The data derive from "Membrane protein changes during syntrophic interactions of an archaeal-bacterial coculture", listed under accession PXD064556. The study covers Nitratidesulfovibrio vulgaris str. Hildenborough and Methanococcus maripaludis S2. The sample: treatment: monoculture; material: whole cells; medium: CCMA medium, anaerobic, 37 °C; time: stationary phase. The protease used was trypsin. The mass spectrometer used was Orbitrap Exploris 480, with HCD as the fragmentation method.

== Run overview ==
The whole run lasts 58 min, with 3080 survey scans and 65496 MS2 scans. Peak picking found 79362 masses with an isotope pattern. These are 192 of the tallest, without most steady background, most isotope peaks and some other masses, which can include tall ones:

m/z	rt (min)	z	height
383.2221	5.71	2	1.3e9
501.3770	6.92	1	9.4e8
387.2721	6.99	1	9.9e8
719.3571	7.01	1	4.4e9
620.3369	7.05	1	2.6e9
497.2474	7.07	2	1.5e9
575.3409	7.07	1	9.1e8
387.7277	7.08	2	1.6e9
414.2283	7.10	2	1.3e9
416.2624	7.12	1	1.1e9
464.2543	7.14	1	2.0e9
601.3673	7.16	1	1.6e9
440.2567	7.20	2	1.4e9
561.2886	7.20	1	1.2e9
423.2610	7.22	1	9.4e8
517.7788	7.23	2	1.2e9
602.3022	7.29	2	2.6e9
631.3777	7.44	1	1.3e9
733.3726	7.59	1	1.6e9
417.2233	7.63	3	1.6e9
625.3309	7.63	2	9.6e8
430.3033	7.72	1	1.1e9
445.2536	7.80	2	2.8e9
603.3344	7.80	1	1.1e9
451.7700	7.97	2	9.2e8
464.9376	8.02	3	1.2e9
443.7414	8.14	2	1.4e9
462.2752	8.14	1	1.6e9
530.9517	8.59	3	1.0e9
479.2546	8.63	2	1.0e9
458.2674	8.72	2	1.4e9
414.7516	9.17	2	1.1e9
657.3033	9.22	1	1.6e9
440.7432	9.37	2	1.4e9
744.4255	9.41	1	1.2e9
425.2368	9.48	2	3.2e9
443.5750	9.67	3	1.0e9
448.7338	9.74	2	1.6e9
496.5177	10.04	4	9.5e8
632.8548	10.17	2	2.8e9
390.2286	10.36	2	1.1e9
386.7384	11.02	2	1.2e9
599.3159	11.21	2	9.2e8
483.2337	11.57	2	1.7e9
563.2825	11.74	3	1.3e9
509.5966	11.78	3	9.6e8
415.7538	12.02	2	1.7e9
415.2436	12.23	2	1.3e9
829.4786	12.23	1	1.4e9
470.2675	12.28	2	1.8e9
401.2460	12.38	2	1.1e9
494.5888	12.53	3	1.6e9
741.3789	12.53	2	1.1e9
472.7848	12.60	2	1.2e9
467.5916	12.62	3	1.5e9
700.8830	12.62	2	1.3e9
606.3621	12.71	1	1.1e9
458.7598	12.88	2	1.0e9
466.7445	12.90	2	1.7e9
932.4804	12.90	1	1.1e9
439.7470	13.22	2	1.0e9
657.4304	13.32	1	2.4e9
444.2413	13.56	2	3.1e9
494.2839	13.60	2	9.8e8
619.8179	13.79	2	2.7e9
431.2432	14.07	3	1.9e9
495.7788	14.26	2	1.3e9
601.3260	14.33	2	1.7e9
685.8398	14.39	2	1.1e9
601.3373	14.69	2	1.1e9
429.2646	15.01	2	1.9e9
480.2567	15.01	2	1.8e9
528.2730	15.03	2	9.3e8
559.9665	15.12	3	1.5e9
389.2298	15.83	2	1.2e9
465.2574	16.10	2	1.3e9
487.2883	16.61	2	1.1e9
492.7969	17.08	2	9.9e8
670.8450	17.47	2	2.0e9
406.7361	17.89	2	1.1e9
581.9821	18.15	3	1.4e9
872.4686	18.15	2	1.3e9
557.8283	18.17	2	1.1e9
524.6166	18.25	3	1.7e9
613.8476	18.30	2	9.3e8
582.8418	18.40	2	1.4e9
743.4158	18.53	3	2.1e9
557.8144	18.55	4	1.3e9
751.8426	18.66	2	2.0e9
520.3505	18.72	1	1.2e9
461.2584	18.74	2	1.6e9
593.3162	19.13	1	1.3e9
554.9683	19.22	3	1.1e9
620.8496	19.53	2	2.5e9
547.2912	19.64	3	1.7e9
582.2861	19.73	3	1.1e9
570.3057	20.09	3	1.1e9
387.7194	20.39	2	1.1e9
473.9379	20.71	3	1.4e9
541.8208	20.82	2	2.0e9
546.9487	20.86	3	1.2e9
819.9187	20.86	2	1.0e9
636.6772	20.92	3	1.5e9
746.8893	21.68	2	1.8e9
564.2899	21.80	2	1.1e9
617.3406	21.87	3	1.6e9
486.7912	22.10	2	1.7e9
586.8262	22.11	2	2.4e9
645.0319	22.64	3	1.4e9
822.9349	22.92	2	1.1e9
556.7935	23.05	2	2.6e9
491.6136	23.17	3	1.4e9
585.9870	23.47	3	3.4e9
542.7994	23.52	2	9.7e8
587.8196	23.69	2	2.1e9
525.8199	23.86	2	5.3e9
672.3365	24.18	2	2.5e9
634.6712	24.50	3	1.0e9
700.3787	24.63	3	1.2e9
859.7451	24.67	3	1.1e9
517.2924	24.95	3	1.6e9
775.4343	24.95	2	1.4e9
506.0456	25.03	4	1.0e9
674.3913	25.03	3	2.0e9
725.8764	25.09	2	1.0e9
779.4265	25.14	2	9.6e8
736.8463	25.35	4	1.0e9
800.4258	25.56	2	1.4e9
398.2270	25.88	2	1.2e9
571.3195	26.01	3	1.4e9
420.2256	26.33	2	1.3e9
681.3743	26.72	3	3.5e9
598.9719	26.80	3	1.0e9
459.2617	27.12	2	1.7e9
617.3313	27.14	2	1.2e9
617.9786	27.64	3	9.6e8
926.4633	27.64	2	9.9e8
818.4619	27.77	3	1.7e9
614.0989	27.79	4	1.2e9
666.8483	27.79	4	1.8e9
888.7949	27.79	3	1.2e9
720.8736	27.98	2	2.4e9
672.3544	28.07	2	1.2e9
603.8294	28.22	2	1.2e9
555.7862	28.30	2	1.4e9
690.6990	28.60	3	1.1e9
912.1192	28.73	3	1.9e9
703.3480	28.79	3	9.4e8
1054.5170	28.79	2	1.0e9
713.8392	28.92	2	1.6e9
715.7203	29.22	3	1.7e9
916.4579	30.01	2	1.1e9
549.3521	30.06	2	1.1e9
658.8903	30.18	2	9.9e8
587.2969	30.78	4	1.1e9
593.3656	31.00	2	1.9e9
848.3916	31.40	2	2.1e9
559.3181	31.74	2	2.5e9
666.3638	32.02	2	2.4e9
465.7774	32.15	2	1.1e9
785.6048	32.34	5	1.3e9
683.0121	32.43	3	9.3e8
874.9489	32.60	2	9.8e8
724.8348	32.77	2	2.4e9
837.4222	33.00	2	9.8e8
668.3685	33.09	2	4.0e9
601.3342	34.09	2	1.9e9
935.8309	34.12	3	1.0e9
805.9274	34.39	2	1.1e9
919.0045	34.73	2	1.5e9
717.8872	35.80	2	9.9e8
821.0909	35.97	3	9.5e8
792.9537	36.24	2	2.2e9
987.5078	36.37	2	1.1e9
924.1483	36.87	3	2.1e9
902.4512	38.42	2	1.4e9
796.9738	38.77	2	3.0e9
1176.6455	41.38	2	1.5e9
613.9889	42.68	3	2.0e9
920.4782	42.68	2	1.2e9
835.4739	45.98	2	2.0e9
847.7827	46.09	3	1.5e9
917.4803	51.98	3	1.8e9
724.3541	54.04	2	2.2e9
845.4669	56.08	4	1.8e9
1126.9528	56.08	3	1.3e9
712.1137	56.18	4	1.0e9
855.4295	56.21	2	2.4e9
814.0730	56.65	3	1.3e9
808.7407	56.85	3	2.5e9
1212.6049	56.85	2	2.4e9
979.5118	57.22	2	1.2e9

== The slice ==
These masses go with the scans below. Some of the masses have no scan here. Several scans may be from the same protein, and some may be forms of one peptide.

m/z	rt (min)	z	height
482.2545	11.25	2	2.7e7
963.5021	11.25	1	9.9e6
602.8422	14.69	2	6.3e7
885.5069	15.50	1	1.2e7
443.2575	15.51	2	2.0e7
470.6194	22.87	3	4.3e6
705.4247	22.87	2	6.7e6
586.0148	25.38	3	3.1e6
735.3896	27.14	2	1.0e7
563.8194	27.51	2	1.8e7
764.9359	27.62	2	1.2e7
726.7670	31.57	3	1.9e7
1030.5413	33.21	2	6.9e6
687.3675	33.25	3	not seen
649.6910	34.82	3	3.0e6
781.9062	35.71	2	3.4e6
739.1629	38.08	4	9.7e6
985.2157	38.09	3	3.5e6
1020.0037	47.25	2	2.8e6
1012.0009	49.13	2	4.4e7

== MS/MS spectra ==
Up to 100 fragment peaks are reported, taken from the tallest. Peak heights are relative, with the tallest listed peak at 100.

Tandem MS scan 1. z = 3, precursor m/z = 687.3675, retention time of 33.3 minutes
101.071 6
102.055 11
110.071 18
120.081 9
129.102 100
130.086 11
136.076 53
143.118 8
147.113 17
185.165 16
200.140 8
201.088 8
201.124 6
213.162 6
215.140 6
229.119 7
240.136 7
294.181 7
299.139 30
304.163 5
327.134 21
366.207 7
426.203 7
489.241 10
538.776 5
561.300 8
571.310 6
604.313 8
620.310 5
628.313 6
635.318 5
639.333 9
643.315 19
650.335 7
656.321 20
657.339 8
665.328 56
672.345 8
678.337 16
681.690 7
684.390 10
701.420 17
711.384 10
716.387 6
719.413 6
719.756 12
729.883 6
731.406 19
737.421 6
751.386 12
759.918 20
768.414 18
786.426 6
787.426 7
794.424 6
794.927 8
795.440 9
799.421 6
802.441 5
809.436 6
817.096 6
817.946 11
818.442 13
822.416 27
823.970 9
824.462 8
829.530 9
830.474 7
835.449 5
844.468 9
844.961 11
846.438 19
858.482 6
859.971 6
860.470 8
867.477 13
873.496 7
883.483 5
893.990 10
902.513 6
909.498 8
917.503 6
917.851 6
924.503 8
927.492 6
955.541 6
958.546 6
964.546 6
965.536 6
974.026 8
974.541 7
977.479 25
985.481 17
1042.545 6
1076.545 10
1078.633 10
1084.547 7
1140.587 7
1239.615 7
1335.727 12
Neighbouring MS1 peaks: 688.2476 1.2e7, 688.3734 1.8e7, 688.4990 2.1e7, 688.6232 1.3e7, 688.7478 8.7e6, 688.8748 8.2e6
Interpretation: YYVVNGGETLNLKDISFK (0.90)
From: ATP/GTP-binding site motif A (P-loop):ABC transporter:AAA ATPase (MMP1630, Q6LWS6)
Peaks accounted for:
147.113 y1
294.181 y2
737.421 y6
964.546 y8
711.384 y13(2+)
768.414 y14(2+)
817.946 y15(2+)
867.477 y16(2+)
327.134 b2
426.203 b3
129.102 y1-H2O
130.086 y1-NH3
719.413 y6-H2O
809.436 y15-NH3(2+)
299.139 a2
681.690 p-NH3(3+)
102.055 immonium E
120.081 immonium F
136.076 immonium Y
818.442 y15(2+)+i
Further peaks fit a co-eluting peptide: KAEELLDQNVHPTIVVKGYQAAAQKAQELLK [z=5] - b2 200.140, b5 571.310, b6 684.390, y6 701.420, b7 799.421, b10 1140.587

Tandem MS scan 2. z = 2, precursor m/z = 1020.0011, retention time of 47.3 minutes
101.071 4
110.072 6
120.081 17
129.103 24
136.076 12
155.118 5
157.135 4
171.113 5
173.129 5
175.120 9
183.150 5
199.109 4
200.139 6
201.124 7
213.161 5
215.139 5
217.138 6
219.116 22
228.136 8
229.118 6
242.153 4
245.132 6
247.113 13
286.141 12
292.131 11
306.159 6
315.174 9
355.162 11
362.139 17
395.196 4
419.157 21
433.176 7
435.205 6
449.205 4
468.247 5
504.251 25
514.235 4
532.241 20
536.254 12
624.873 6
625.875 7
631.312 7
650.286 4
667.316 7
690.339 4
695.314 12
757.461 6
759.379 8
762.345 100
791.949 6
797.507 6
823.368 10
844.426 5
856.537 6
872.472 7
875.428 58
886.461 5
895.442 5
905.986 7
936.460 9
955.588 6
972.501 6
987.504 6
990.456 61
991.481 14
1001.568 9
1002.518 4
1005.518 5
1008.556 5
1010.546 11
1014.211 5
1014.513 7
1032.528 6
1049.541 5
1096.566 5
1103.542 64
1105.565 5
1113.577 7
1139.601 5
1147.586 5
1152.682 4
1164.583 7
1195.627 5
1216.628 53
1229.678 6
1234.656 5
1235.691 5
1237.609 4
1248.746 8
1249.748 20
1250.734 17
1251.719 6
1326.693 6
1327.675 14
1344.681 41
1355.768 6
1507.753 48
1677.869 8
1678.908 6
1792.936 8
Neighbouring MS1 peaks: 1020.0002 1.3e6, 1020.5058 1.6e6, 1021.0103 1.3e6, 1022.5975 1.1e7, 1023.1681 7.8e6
Interpretation: M[+15.9949]VDGLYQLLDLPETEMR (0.99)
From: ATP/GTP-binding site motif A (P-loop):ABC transporter:AAA ATPase (MMP1630, Q6LWS6)
Peaks accounted for:
175.120 y1
306.159 y2
435.205 y3
536.254 y4
762.345 y6
875.428 y7
990.456 y8
1103.542 y9
1216.628 y10
1344.681 y11
1507.753 y12
1677.869 y14
247.113 b2
362.139 b3
419.157 b4
532.241 b5
695.314 b6
823.368 b7
936.460 b8
1049.541 b9
1164.583 b10
1326.693 y11-H2O
1327.675 y11-NH3
355.162 b4-CH4SO
468.247 b5-CH4SO
514.235 b5-H2O
631.312 b6-CH4SO
219.116 a2
504.251 a5
667.316 a6
171.113 internal GL
201.124 internal LD-CO
229.118 internal LD
242.153 internal QL
286.141 internal DGL
292.131 internal YQ
449.205 internal DGLY
101.071 immonium Q
136.076 immonium Y

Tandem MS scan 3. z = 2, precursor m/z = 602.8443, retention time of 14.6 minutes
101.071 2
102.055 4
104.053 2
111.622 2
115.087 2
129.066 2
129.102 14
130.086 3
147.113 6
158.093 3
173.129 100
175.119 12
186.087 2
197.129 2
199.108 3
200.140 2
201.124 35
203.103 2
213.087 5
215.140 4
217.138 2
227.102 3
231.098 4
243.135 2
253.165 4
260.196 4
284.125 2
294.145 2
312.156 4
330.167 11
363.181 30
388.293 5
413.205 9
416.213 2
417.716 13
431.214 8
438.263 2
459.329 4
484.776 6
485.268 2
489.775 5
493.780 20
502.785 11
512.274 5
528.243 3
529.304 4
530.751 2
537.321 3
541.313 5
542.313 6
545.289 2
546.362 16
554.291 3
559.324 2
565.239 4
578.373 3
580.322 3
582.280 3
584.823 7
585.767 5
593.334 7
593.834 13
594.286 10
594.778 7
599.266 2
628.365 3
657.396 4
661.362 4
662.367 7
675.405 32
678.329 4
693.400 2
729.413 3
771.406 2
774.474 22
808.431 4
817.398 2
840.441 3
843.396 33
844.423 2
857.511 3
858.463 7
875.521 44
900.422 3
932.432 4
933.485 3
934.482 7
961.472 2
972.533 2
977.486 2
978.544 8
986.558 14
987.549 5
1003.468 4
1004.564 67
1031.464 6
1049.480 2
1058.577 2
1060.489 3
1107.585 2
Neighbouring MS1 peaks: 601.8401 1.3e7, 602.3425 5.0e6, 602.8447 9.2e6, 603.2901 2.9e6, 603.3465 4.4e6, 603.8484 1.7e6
Interpretation: SIETVESAKLK (0.99)
From: ATP/GTP-binding site motif A (P-loop):ABC transporter:AAA ATPase (MMP1630, Q6LWS6)
Peaks accounted for:
147.113 y1
260.196 y2
388.293 y3
459.329 y4
546.362 y5
675.405 y6
774.474 y7
875.521 y8
438.263 y8(2+)
1004.564 y9
502.785 y9(2+)
559.324 y10(2+)
201.124 b2
330.167 b3
431.214 b4
817.398 b8
1058.577 b10
129.102 y1-H2O
130.086 y1-NH3
657.396 y6-H2O
857.511 y8-H2O
986.558 y9-H2O
493.780 y9-H2O(2+)
312.156 b3-H2O
413.205 b4-H2O
512.274 b5-H2O
173.129 a2
593.834 p-H2O(2+)
200.140 internal AK
203.103 internal ET-CO
213.087 internal ET-H2O
215.140 internal IE-CO
231.098 internal ET
243.135 internal IE
416.213 internal ESAK
102.055 immonium E

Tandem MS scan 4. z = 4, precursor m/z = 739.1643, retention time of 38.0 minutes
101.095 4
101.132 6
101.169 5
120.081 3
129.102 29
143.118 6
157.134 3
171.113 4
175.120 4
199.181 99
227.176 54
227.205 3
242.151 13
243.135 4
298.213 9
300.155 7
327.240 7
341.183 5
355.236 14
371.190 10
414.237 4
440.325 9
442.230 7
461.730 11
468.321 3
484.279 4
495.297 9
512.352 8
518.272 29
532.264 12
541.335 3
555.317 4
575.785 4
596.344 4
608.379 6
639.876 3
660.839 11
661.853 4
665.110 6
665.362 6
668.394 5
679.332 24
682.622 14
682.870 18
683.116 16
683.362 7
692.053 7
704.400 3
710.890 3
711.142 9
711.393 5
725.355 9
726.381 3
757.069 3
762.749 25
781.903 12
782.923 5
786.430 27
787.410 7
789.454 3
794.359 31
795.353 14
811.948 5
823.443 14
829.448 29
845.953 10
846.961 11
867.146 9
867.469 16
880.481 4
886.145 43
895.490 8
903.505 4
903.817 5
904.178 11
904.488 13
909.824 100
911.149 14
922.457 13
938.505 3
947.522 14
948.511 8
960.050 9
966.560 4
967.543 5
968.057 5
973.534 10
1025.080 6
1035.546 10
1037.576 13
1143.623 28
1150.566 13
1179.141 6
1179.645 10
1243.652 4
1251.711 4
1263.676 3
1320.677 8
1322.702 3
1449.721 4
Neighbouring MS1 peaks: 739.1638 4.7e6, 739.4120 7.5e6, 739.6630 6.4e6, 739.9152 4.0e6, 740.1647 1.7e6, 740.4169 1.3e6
Interpretation: LLAGLEAPDKGVVKLEGIDLKDFGWNR (0.99)
From: ATP/GTP-binding site motif A (P-loop):ABC transporter:AAA ATPase (MMP1630, Q6LWS6)
Peaks accounted for:
175.120 y1
532.264 y4
679.332 y5
794.359 y6
922.457 y7
461.730 y7(2+)
1035.546 y8
518.272 y8(2+)
1150.566 y9
575.785 y9(2+)
1320.677 y11
660.839 y11(2+)
1449.721 y12
725.355 y12(2+)
781.903 y13(2+)
845.953 y14(2+)
895.490 y15(2+)
973.534 y17(2+)
1037.576 y18(2+)
692.053 y18(3+)
1143.623 y20(2+)
762.749 y20(3+)
1179.141 y21(2+)
786.430 y21(3+)
1243.652 y22(2+)
829.448 y22(3+)
867.146 y23(3+)
886.145 y24(3+)
909.824 y25(3+)
682.622 y25(4+)
947.522 y26(3+)
710.890 y26(4+)
227.176 b2
298.213 b3
355.236 b4
468.321 b5
668.394 b7
880.481 b9
960.050 b19(2+)
199.181 a2
327.240 a4
440.325 a5
143.118 internal GL-CO
171.113 internal GL
242.151 internal LAG
243.135 internal LE
300.155 internal GLE
341.183 internal PDK
596.344 internal PDKGVV
120.081 immonium F
682.870 y25(4+)+i
683.116 y25(4+)+2i
683.362 y25(4+)+3i
711.142 y26(4+)+i
711.393 y26(4+)+2i
1179.645 y21(2+)+i

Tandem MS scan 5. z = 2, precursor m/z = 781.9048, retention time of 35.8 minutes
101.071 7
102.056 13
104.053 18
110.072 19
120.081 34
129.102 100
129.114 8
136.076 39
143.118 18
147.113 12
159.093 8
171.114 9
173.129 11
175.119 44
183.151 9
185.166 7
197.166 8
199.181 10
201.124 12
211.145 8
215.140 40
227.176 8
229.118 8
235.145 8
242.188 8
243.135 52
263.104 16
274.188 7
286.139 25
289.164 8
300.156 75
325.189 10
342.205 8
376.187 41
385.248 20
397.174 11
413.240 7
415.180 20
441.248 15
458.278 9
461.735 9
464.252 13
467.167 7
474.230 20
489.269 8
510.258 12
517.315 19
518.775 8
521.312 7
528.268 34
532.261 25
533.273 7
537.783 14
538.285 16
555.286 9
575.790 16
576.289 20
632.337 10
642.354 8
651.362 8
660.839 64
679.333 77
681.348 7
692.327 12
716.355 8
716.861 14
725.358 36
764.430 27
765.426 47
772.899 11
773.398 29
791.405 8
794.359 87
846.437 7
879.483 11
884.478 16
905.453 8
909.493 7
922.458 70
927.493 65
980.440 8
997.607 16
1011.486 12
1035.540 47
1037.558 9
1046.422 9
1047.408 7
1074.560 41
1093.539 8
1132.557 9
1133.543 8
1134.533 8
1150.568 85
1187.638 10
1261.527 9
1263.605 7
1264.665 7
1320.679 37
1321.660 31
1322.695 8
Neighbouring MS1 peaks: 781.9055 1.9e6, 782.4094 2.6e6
Against scan 4, this peptide measures about 1390.83 Da lighter. Recurring here: scan 4's y7, y7(2+), y8, y9, y9(2+), y11, y11(2+) and y12(2+).
Interpretation: LEGIDLKDFGWNR (0.99)
From: ATP/GTP-binding site motif A (P-loop):ABC transporter:AAA ATPase (MMP1630, Q6LWS6)
Peaks accounted for:
175.119 y1
289.164 y2
532.261 y4
679.333 y5
794.359 y6
922.458 y7
461.735 y7(2+)
1035.540 y8
1150.568 y9
575.790 y9(2+)
632.337 y10(2+)
1320.679 y11
660.839 y11(2+)
725.358 y12(2+)
243.135 b2
300.156 b3
413.240 b4
528.268 b5
884.478 b8
1132.557 y9-H2O
1133.543 y9-NH3
716.355 y12-H2O(2+)
716.861 y12-NH3(2+)
510.258 b5-H2O
215.140 a2
385.248 a4
772.899 p-H2O(2+)
773.398 p-NH3(2+)
143.118 internal GI-CO
171.114 internal GI
201.124 internal ID-CO
229.118 internal ID
242.188 internal LK
286.139 internal GID
342.205 internal IDL
102.056 immonium E
120.081 immonium F
129.114 immonium R
159.093 immonium W
576.289 y9(2+)+i
Further peaks fit a co-eluting peptide: FDLIFPLKDSPDR [z=2] - b2 263.104, b3 376.187, y4 474.230, b4 489.269, y8 927.493, y9 1074.560, y10 1187.638

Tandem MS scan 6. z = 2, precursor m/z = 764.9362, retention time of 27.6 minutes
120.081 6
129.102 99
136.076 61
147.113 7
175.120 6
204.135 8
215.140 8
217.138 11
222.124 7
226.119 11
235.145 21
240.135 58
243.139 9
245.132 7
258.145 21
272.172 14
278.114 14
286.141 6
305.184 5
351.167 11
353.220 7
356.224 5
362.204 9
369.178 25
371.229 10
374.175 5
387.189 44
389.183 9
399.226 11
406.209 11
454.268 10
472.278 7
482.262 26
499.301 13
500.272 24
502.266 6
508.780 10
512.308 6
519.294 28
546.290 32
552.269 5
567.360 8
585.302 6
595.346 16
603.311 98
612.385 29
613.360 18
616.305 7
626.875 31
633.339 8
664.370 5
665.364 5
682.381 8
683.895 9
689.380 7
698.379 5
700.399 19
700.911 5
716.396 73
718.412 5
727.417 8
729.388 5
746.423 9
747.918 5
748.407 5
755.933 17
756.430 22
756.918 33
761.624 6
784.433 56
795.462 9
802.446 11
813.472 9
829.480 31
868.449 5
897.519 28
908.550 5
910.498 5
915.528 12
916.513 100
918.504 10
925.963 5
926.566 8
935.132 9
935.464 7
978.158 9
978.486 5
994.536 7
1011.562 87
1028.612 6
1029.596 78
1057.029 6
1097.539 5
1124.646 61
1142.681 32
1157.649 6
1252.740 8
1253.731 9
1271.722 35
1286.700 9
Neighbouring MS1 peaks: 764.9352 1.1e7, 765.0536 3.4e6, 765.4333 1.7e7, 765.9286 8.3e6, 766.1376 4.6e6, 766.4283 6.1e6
Interpretation: EKEILSILGPSGTGK (0.50); alternatively EKEILSLLGPSGTGK (0.50)
These differ only by I and L, which have the same mass.
From: ATP/GTP-binding site motif A (P-loop):ABC transporter:AAA ATPase (MMP1630, Q6LWS6)
Fragments explained for the first candidate:
147.113 y1
204.135 y2
305.184 y3
362.204 y4
546.290 y6
603.311 y7
716.396 y8
829.480 y9
916.513 y10
1029.596 y11
1142.681 y12
1271.722 y13
258.145 b2
387.189 b3
500.272 b4
613.360 b5
813.472 b7
926.566 b8
129.102 y1-H2O
585.302 y7-H2O
698.379 y8-H2O
240.135 b2-H2O
369.178 b3-H2O
482.262 b4-H2O
595.346 b5-H2O
682.381 b6-H2O
795.462 b7-H2O
908.550 b8-H2O
472.278 a4
755.933 p-H2O(2+)
353.220 internal KEI-H2O
371.229 internal KEI
756.430 p-H2O(2+)+i

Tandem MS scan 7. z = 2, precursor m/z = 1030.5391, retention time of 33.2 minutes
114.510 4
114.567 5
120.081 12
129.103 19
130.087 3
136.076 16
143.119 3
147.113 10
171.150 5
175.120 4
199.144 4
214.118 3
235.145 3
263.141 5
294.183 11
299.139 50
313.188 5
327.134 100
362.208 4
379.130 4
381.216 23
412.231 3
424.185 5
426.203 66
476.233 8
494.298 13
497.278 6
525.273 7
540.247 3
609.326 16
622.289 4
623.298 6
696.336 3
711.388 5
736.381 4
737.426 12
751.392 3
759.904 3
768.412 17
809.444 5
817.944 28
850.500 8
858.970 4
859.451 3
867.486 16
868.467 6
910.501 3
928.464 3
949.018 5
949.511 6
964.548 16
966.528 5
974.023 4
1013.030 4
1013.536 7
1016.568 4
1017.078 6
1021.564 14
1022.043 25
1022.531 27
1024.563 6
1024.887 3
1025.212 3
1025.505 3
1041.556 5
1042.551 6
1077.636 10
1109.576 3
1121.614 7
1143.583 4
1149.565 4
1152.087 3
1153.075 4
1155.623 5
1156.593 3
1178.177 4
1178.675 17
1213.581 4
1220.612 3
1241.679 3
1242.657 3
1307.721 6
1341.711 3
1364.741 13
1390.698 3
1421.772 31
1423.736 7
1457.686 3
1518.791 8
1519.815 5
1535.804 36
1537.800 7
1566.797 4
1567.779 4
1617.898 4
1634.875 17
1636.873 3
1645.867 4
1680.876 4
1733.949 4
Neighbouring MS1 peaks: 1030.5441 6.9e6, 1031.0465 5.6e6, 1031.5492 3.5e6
Same neutral mass as scan 1, at another charge and at about the same time. Shared peaks include scan 1's y1, y2, y6, y8, y13(2+), y14(2+), y15(2+) and y16(2+).
Interpretation: YYVVNGGETLNLKDISFK (0.99)
From: ATP/GTP-binding site motif A (P-loop):ABC transporter:AAA ATPase (MMP1630, Q6LWS6)
Peaks accounted for:
147.113 y1
294.183 y2
381.216 y3
494.298 y4
609.326 y5
737.426 y6
850.500 y7
964.548 y8
1077.636 y9
1178.675 y10
1307.721 y11
1364.741 y12
1421.772 y13
711.388 y13(2+)
1535.804 y14
768.412 y14(2+)
1634.875 y15
817.944 y15(2+)
1733.949 y16
867.486 y16(2+)
949.018 y17(2+)
327.134 b2
426.203 b3
525.273 b4
696.336 b6
1566.797 b14
129.103 y1-H2O
130.087 y1-NH3
1518.791 y14-NH3
759.904 y14-NH3(2+)
858.970 y16-NH3(2+)
622.289 b5-NH3
299.139 a2
497.278 a4
1022.043 p-NH3(2+)
171.150 internal VV-CO
199.144 internal VV
214.118 internal VN
235.145 internal YV-CO
263.141 internal YV
313.188 internal VVN
362.208 internal YVV
120.081 immonium F
136.076 immonium Y

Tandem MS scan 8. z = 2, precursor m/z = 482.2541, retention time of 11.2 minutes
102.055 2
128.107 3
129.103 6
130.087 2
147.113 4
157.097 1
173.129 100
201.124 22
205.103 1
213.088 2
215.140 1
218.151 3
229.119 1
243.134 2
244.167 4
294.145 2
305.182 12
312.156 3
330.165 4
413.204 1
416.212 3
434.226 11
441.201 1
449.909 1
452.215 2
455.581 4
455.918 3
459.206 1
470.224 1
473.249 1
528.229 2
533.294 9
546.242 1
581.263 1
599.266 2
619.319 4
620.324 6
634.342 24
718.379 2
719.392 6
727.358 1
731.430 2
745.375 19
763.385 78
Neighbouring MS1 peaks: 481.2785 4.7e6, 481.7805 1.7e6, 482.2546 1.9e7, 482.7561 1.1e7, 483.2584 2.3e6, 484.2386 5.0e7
Against scan 3, the neutral mass is about 241.18 Da lighter. Recurring here: that scan's b2, b3 and y1. Moved by the same mass: scan 3's y4 to 218.151 (y2 here), y5 to 305.182 (y3 here), y6 to 434.226 (y4 here), y7 to 533.294 (y5 here), y8 to 634.342 (y6 here).
Interpretation: SIETVESAK (0.99)
From: ATP/GTP-binding site motif A (P-loop):ABC transporter:AAA ATPase (MMP1630, Q6LWS6)
Peaks accounted for:
147.113 y1
218.151 y2
305.182 y3
434.226 y4
533.294 y5
634.342 y6
763.385 y7
201.124 b2
330.165 b3
129.103 y1-H2O
130.087 y1-NH3
416.212 y4-H2O
745.375 y7-H2O
312.156 b3-H2O
413.204 b4-H2O
173.129 a2
473.249 p-H2O(2+)
215.140 internal IE-CO
229.119 internal VE
243.134 internal IE
459.206 internal ETVE
102.055 immonium E

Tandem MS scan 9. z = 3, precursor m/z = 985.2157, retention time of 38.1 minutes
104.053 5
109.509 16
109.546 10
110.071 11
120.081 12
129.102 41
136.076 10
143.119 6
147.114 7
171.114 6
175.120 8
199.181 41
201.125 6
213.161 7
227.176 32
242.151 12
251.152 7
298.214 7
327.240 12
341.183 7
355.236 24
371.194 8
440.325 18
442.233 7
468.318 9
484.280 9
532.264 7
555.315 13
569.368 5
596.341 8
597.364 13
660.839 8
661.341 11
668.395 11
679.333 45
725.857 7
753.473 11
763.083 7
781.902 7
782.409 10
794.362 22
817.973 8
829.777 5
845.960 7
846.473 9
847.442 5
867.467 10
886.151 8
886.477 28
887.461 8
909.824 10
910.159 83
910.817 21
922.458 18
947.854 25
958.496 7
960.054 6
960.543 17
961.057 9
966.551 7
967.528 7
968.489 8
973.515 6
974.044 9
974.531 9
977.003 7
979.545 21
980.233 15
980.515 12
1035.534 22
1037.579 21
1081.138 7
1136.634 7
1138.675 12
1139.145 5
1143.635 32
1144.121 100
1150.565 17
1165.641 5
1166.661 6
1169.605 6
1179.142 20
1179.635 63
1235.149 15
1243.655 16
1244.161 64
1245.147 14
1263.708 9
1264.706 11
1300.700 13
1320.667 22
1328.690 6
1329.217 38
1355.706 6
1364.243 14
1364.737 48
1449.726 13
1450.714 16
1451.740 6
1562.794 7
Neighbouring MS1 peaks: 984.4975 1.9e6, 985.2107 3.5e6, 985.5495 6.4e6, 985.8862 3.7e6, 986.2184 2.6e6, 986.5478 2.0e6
The same neutral mass as scan 4, at another charge and at about the same time. Shared peaks include that scan's y13(2+), y14(2+), y17(2+), y18(2+), y20(2+), y21(2+), y22(2+) and y25(3+).
Interpretation: LLAGLEAPDKGVVKLEGIDLKDFGWNR (0.99)
From: ATP/GTP-binding site motif A (P-loop):ABC transporter:AAA ATPase (MMP1630, Q6LWS6)
Peaks accounted for:
175.120 y1
532.264 y4
679.333 y5
794.362 y6
922.458 y7
1035.534 y8
1150.565 y9
1320.667 y11
660.839 y11(2+)
1449.726 y12
1562.794 y13
781.902 y13(2+)
845.960 y14(2+)
973.515 y17(2+)
1037.579 y18(2+)
1143.635 y20(2+)
1179.142 y21(2+)
1243.655 y22(2+)
1328.690 y24(2+)
1364.243 y25(2+)
909.824 y25(3+)
227.176 b2
298.214 b3
355.236 b4
468.318 b5
597.364 b6
668.395 b7
1263.708 b13
960.054 b19(2+)
886.477 y15-H2O(2+)
1235.149 y22-NH3(2+)
1355.706 y25-NH3(2+)
199.181 a2
327.240 a4
440.325 a5
569.368 a6
979.545 p-NH3(3+)
242.151 internal LAG
341.183 internal PDK
371.194 internal AGLE
596.341 internal PDKGVV
120.081 immonium F
661.341 y11(2+)+i
782.409 y13(2+)+i
1264.706 b13+i

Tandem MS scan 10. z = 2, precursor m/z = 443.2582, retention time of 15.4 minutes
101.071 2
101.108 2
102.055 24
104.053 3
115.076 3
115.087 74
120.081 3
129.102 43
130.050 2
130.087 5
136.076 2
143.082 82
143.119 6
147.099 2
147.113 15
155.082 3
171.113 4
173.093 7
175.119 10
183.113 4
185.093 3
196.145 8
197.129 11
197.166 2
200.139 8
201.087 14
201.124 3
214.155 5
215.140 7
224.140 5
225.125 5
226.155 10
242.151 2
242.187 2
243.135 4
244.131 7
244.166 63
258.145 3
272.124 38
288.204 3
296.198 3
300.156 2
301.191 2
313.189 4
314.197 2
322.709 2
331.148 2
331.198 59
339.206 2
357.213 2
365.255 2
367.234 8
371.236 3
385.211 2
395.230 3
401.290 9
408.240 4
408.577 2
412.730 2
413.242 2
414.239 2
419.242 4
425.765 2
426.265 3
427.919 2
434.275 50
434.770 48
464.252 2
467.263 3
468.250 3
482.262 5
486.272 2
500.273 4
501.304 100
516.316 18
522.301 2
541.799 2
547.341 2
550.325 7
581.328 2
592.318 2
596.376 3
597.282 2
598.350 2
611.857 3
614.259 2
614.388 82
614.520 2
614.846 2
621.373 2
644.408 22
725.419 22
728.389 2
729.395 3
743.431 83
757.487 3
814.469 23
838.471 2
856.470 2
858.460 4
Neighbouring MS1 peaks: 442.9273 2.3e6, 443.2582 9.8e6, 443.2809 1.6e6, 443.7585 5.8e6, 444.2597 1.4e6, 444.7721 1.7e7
Interpretation: AAELGISPK (0.99)
From: ATP/GTP-binding site motif A (P-loop):ABC transporter:AAA ATPase (MMP1630, Q6LWS6)
Peaks accounted for:
147.113 y1
244.166 y2
331.198 y3
501.304 y5
614.388 y6
743.431 y7
814.469 y8
143.082 b2
272.124 b3
385.211 b4
129.102 y1-H2O
130.087 y1-NH3
226.155 y2-H2O
313.189 y3-H2O
242.151 y5-H2O(2+)
596.376 y6-H2O
725.419 y7-H2O
115.087 a2
244.131 a3
357.213 a4
143.119 internal LG-CO
171.113 internal LG
173.093 internal AE-CO
183.113 internal IS-H2O
185.093 internal SP
201.087 internal AE
201.124 internal IS
215.140 internal EL-CO
225.125 internal EL-H2O
243.135 internal EL
258.145 internal GIS
300.156 internal ELG
413.242 internal ELGI
101.108 immonium K
102.055 immonium E

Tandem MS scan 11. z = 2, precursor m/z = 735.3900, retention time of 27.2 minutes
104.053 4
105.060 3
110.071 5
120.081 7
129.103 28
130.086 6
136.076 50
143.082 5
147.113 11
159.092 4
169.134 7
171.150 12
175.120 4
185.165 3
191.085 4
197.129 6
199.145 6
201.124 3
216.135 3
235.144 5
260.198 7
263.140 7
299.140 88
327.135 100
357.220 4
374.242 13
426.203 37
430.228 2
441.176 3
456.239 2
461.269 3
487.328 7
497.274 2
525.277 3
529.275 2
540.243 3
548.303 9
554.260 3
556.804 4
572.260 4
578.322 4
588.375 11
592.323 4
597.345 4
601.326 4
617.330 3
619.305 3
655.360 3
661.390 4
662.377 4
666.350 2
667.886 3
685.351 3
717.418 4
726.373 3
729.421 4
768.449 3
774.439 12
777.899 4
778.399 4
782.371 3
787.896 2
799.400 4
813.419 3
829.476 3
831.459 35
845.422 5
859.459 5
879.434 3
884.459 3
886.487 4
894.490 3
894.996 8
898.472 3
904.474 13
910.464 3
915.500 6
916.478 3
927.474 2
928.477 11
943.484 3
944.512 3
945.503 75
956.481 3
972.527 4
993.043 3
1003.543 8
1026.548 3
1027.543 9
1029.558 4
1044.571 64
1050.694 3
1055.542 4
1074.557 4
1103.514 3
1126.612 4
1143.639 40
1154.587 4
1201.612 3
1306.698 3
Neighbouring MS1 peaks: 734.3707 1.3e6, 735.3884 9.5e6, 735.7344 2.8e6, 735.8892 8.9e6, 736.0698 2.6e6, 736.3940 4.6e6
Against scan 7, this peptide measures about 590.30 Da lighter. The peaks in common include that scan's b2, b3, b4 and y1. Moved by the same mass: that scan's y7 to 260.198 (y2 here), y8 to 374.242 (y3 here), y9 to 487.328 (y4 here), y10 to 588.375 (y5 here), y11 to 717.418 (y6 here).
Interpretation: YYVVNGGETLNLK (0.99)
From: ATP/GTP-binding site motif A (P-loop):ABC transporter:AAA ATPase (MMP1630, Q6LWS6)
Peaks accounted for:
147.113 y1
260.198 y2
374.242 y3
487.328 y4
588.375 y5
717.418 y6
774.439 y7
831.459 y8
945.503 y9
1044.571 y10
1143.639 y11
1306.698 y12
327.135 b2
426.203 b3
525.277 b4
129.103 y1-H2O
130.086 y1-NH3
928.477 y9-NH3
1027.543 y10-NH3
1126.612 y11-NH3
299.140 a2
497.274 a4
171.150 internal VV-CO
199.145 internal VV
235.144 internal YV-CO
263.140 internal YV
136.076 immonium Y

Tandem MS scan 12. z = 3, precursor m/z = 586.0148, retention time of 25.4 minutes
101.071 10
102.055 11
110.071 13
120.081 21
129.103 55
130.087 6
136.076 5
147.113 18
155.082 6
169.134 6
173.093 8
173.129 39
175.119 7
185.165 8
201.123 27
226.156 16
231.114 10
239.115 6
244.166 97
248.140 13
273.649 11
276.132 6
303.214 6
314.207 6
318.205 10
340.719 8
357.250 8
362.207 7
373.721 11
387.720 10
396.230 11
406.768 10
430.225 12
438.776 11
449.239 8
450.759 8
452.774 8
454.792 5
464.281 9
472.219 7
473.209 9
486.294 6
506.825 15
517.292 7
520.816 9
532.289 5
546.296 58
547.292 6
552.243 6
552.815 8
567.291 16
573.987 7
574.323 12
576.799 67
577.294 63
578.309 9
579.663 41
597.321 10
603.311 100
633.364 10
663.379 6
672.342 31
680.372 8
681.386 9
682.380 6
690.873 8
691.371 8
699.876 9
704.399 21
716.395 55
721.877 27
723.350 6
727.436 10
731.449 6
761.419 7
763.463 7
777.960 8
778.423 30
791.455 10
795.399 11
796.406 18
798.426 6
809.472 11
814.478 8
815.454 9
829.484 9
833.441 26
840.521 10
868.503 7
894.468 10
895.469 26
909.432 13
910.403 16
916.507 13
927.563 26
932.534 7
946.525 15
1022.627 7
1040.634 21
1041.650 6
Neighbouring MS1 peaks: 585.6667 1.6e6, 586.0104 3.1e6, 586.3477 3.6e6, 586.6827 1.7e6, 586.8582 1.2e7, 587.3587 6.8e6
Interpretation: VKEKEILSILGPSGTGK (0.50); alternatively VKEKEILSLLGPSGTGK (0.50)
These differ only by I and L, which have the same mass.
From: ATP/GTP-binding site motif A (P-loop):ABC transporter:AAA ATPase (MMP1630, Q6LWS6)
Fragments explained for the first candidate:
147.113 y1
362.207 y4
449.239 y5
546.296 y6
273.649 y6(2+)
603.311 y7
716.395 y8
829.484 y9
916.507 y10
727.436 b6
840.521 b7
927.563 b8
464.281 b8(2+)
1040.634 b9
520.816 b9(2+)
129.103 y1-H2O
130.087 y1-NH3
173.093 y4-NH3(2+)
597.321 b5-NH3
1022.627 b9-H2O
314.207 internal ILS
102.055 immonium E

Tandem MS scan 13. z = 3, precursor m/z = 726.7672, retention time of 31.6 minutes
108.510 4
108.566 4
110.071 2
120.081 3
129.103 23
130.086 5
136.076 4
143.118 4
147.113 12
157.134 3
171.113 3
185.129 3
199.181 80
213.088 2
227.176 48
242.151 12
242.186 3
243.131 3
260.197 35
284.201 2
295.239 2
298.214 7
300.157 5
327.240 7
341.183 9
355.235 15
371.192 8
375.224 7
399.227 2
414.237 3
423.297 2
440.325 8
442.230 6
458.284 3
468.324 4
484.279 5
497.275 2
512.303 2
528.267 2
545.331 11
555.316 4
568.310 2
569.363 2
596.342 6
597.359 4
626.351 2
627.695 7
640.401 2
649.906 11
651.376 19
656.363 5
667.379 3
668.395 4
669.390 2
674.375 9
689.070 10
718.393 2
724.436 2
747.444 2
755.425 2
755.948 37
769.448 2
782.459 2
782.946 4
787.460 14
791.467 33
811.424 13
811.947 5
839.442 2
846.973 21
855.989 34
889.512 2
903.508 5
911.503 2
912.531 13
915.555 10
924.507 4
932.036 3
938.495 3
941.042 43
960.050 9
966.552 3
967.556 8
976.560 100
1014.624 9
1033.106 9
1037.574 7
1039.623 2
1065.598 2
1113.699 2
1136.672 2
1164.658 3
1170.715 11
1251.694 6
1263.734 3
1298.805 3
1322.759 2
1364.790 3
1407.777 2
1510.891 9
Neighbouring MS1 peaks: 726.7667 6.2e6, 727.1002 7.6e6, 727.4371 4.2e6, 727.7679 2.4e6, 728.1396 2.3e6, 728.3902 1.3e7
Relative to scan 9, the neutral mass is about 775.35 Da lighter. Shared peaks include that scan's b2, b3, b4, b5, b6, b7, b13 and b19(2+). Moved by the same mass: scan 9's y7 to 147.113 (y1 here), y9 to 375.224 (y3 here), y11 to 545.331 (y5 here), y12 to 674.375 (y6 here), y13 to 787.460 (y7 here).
Interpretation: LLAGLEAPDKGVVKLEGIDLK (0.99)
From: ATP/GTP-binding site motif A (P-loop):ABC transporter:AAA ATPase (MMP1630, Q6LWS6)
Peaks accounted for:
147.113 y1
260.197 y2
375.224 y3
545.331 y5
674.375 y6
787.460 y7
915.555 y8
458.284 y8(2+)
1014.624 y9
1113.699 y10
1170.715 y11
1298.805 y12
649.906 y12(2+)
1510.891 y14
755.948 y14(2+)
791.467 y15(2+)
855.989 y16(2+)
912.531 y17(2+)
941.042 y18(2+)
627.695 y18(3+)
976.560 y19(2+)
651.376 y19(3+)
1033.106 y20(2+)
689.070 y20(3+)
227.176 b2
298.214 b3
355.235 b4
468.324 b5
597.359 b6
668.395 b7
1065.598 b11
1164.658 b12
1263.734 b13
960.050 b19(2+)
129.103 y1-H2O
130.086 y1-NH3
242.186 y2-H2O
656.363 y6-H2O
769.448 y7-H2O
782.459 y15-H2O(2+)
932.036 y18-H2O(2+)
967.556 y19-H2O(2+)
747.444 b8-H2O
199.181 a2
327.240 a4
440.325 a5
640.401 a7
1136.672 a12
143.118 internal GL-CO
157.134 internal LA-CO
171.113 internal GL
185.129 internal LA
213.088 internal PD
242.151 internal LAG
300.157 internal GLE
341.183 internal PDK
371.192 internal AGLE
399.227 internal GIDL
497.275 internal PDKGV
596.342 internal PDKGVV

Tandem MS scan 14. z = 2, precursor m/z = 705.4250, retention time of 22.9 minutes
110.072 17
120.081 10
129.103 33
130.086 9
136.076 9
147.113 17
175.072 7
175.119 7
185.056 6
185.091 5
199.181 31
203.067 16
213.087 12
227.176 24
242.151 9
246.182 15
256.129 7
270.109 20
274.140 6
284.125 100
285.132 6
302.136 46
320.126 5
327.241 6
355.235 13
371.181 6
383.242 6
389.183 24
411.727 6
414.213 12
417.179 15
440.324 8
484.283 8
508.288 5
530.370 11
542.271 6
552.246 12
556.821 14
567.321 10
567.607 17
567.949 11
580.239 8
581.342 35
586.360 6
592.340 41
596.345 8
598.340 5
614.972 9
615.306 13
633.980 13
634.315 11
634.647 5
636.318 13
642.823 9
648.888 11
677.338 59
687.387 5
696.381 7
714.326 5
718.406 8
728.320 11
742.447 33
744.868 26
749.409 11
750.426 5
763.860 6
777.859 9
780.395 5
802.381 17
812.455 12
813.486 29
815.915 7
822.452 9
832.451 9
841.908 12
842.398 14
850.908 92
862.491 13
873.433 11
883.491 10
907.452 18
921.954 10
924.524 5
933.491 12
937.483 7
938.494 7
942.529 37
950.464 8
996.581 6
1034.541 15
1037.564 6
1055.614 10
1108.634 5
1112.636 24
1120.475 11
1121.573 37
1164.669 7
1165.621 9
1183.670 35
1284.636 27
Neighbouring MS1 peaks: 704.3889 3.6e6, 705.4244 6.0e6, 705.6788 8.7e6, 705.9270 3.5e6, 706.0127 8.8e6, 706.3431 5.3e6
Relative to scan 13, the neutral mass is about 768.44 Da lighter. The peaks in common include scan 13's b2, b4, b12 and y1. Moved by the same mass, divided by the ion's charge: scan 13's y9 to 246.182 (y2 here), y12 to 530.370 (y5 here), y14 to 742.447 (y7 here), y18(2+) to 556.821 (y11(2+) here), y19(2+) to 592.340 (y12(2+) here).
Interpretation: LLAGLEAPDKGVVK (0.99)
From: ATP/GTP-binding site motif A (P-loop):ABC transporter:AAA ATPase (MMP1630, Q6LWS6)
Peaks accounted for:
147.113 y1
246.182 y2
530.370 y5
742.447 y7
813.486 y8
942.529 y9
1055.614 y10
1112.636 y11
556.821 y11(2+)
1183.670 y12
592.340 y12(2+)
648.888 y13(2+)
227.176 b2
355.235 b4
1164.669 b12
129.103 y1-H2O
130.086 y1-NH3
327.241 y3-H2O
924.524 y9-H2O
199.181 a2
242.151 internal LAG
284.125 internal APD
596.345 internal PDKGVV
Further peaks fit a co-eluting peptide: DSVLPDGFYSTTNHPTHVK [z=3] - b2 203.067, b3 302.136, y3 383.242, y5 581.342, y6 718.406, y7 832.451, y8 933.491, y9 1034.541, y10 1121.573, y11 1284.636

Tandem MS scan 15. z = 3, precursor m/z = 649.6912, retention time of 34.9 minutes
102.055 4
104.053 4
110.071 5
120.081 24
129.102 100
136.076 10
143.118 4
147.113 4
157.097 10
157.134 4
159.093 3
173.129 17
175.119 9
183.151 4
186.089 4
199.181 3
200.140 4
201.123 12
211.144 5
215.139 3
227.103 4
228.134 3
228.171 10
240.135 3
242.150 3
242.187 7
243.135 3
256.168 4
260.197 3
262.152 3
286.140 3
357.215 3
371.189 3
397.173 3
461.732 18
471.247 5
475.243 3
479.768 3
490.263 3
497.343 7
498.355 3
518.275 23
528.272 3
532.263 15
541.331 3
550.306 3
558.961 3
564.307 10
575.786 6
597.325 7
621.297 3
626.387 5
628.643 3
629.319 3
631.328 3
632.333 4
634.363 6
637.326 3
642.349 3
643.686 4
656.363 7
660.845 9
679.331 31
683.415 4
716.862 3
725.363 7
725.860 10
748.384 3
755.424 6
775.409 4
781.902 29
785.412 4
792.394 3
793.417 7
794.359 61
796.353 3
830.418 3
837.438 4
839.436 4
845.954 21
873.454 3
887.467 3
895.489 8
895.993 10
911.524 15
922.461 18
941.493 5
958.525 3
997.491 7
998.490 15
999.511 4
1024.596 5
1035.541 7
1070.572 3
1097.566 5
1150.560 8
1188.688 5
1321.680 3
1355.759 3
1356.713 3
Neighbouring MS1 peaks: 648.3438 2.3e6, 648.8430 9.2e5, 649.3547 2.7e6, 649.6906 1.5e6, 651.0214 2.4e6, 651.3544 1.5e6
Interpretation: GVVKLEGIDLKDFGWNR selected as M+1 (0.99)
From: ATP/GTP-binding site motif A (P-loop):ABC transporter:AAA ATPase (MMP1630, Q6LWS6)
Peaks accounted for:
175.119 y1
475.243 y3
532.263 y4
679.331 y5
794.359 y6
922.461 y7
461.732 y7(2+)
1035.541 y8
518.275 y8(2+)
1150.560 y9
575.786 y9(2+)
632.333 y10(2+)
660.845 y11(2+)
725.363 y12(2+)
781.902 y13(2+)
845.954 y14(2+)
564.307 y14(3+)
895.489 y15(2+)
597.325 y15(3+)
157.097 b2
256.168 b3
497.343 b5
626.387 b6
683.415 b7
911.524 b9
1024.596 b10
634.363 b12(2+)
837.438 y14-NH3(2+)
129.102 a2
228.171 a3
643.686 p-NH3(3+)
215.139 internal LE-CO
242.187 internal KL
243.135 internal LE
286.140 internal GID
357.215 internal DLK
102.055 immonium E
120.081 immonium F
159.093 immonium W
725.860 y12(2+)+i
895.993 y15(2+)+i

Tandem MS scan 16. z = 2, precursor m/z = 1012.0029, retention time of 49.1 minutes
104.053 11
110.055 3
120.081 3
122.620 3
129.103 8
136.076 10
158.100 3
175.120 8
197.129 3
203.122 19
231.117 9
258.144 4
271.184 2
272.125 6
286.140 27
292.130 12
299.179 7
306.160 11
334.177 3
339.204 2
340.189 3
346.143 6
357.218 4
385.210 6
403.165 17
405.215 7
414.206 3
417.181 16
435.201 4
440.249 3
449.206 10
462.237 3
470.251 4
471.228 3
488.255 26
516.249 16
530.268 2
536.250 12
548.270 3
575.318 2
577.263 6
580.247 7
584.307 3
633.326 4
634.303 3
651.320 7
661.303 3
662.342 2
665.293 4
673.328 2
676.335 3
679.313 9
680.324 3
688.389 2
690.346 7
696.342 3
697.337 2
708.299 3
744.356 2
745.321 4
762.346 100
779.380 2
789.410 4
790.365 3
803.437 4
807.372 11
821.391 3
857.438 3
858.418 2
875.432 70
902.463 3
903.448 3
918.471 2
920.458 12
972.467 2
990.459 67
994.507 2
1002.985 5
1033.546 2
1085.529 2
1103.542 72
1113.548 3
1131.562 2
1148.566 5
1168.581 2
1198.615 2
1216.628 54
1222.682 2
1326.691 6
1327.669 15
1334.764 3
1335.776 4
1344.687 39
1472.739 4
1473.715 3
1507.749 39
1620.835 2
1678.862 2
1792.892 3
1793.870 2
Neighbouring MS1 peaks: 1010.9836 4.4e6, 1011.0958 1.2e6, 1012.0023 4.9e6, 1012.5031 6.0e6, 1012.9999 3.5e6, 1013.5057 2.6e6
Relative to scan 2, the neutral mass is about 16.00 Da lighter. Recurring here: scan 2's y4, y6, y7, y8, y9, y10, y11 and y12. Moved by the same mass: that scan's b2 to 231.117, b3 to 346.143, b4 to 403.165, b5 to 516.249, b6 to 679.313.
Interpretation: MVDGLYQLLDLPETEMR (0.99)
From: ATP/GTP-binding site motif A (P-loop):ABC transporter:AAA ATPase (MMP1630, Q6LWS6)
Peaks accounted for:
175.120 y1
306.160 y2
435.201 y3
536.250 y4
665.293 y5
762.346 y6
875.432 y7
990.459 y8
1103.542 y9
1216.628 y10
1344.687 y11
1507.749 y12
1620.835 y13
1792.892 y15
231.117 b2
346.143 b3
403.165 b4
516.249 b5
679.313 b6
807.372 b7
920.458 b8
1033.546 b9
1148.566 b10
745.321 y6-NH3
1085.529 y9-H2O
1198.615 y10-H2O
1327.669 y11-NH3
661.303 b6-H2O
203.122 a2
488.255 a5
651.320 a6
779.380 a7
1002.985 p-H2O(2+)
272.125 internal VDG
286.140 internal DGL
292.130 internal YQ
334.177 internal GLY
340.189 internal LPE
385.210 internal VDGL
405.215 internal LYQ
449.206 internal DGLY
462.237 internal GLYQ
104.053 immonium M
136.076 immonium Y

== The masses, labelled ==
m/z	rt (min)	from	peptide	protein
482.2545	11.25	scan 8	SIETVESAK	ATP/GTP-binding site motif A (P-loop):ABC transporter:AAA ATPase (Q6LWS6)
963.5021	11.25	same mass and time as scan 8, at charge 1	SIETVESAK	ATP/GTP-binding site motif A (P-loop):ABC transporter:AAA ATPase (Q6LWS6)
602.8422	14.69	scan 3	SIETVESAKLK	ATP/GTP-binding site motif A (P-loop):ABC transporter:AAA ATPase (Q6LWS6)
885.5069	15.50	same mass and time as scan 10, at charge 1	AAELGISPK	ATP/GTP-binding site motif A (P-loop):ABC transporter:AAA ATPase (Q6LWS6)
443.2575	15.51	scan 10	AAELGISPK	ATP/GTP-binding site motif A (P-loop):ABC transporter:AAA ATPase (Q6LWS6)
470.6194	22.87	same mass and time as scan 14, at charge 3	LLAGLEAPDKGVVK	ATP/GTP-binding site motif A (P-loop):ABC transporter:AAA ATPase (Q6LWS6)
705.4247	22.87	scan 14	LLAGLEAPDKGVVK	ATP/GTP-binding site motif A (P-loop):ABC transporter:AAA ATPase (Q6LWS6)
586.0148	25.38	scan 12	VKEKEILSILGPSGTGK (I or L uncertain)	ATP/GTP-binding site motif A (P-loop):ABC transporter:AAA ATPase (Q6LWS6)
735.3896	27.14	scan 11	YYVVNGGETLNLK	ATP/GTP-binding site motif A (P-loop):ABC transporter:AAA ATPase (Q6LWS6)
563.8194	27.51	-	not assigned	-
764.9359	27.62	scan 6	EKEILSILGPSGTGK (I or L uncertain)	ATP/GTP-binding site motif A (P-loop):ABC transporter:AAA ATPase (Q6LWS6)
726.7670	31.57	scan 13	LLAGLEAPDKGVVKLEGIDLK	ATP/GTP-binding site motif A (P-loop):ABC transporter:AAA ATPase (Q6LWS6)
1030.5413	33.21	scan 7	YYVVNGGETLNLKDISFK	ATP/GTP-binding site motif A (P-loop):ABC transporter:AAA ATPase (Q6LWS6)
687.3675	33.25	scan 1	YYVVNGGETLNLKDISFK	ATP/GTP-binding site motif A (P-loop):ABC transporter:AAA ATPase (Q6LWS6)
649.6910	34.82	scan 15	GVVKLEGIDLKDFGWNR selected as M+1	ATP/GTP-binding site motif A (P-loop):ABC transporter:AAA ATPase (Q6LWS6)
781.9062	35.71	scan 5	LEGIDLKDFGWNR	ATP/GTP-binding site motif A (P-loop):ABC transporter:AAA ATPase (Q6LWS6)
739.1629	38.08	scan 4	LLAGLEAPDKGVVKLEGIDLKDFGWNR	ATP/GTP-binding site motif A (P-loop):ABC transporter:AAA ATPase (Q6LWS6)
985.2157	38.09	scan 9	LLAGLEAPDKGVVKLEGIDLKDFGWNR	ATP/GTP-binding site motif A (P-loop):ABC transporter:AAA ATPase (Q6LWS6)
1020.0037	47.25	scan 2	M[+15.9949]VDGLYQLLDLPETEMR	ATP/GTP-binding site motif A (P-loop):ABC transporter:AAA ATPase (Q6LWS6)
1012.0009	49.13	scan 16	MVDGLYQLLDLPETEMR	ATP/GTP-binding site motif A (P-loop):ABC transporter:AAA ATPase (Q6LWS6)

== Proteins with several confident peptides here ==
- Scans 1, 2, 3, 4, 5, 6, 7, 8, 9, 10, 11, 12, 13, 14, 15 and 16: 13 peptides of ATP/GTP-binding site motif A (P-loop):ABC transporter:AAA ATPase (MMP1630, Q6LWS6). These scans cover residues 264-298, 304-330 and 364-400 of its 549 residues.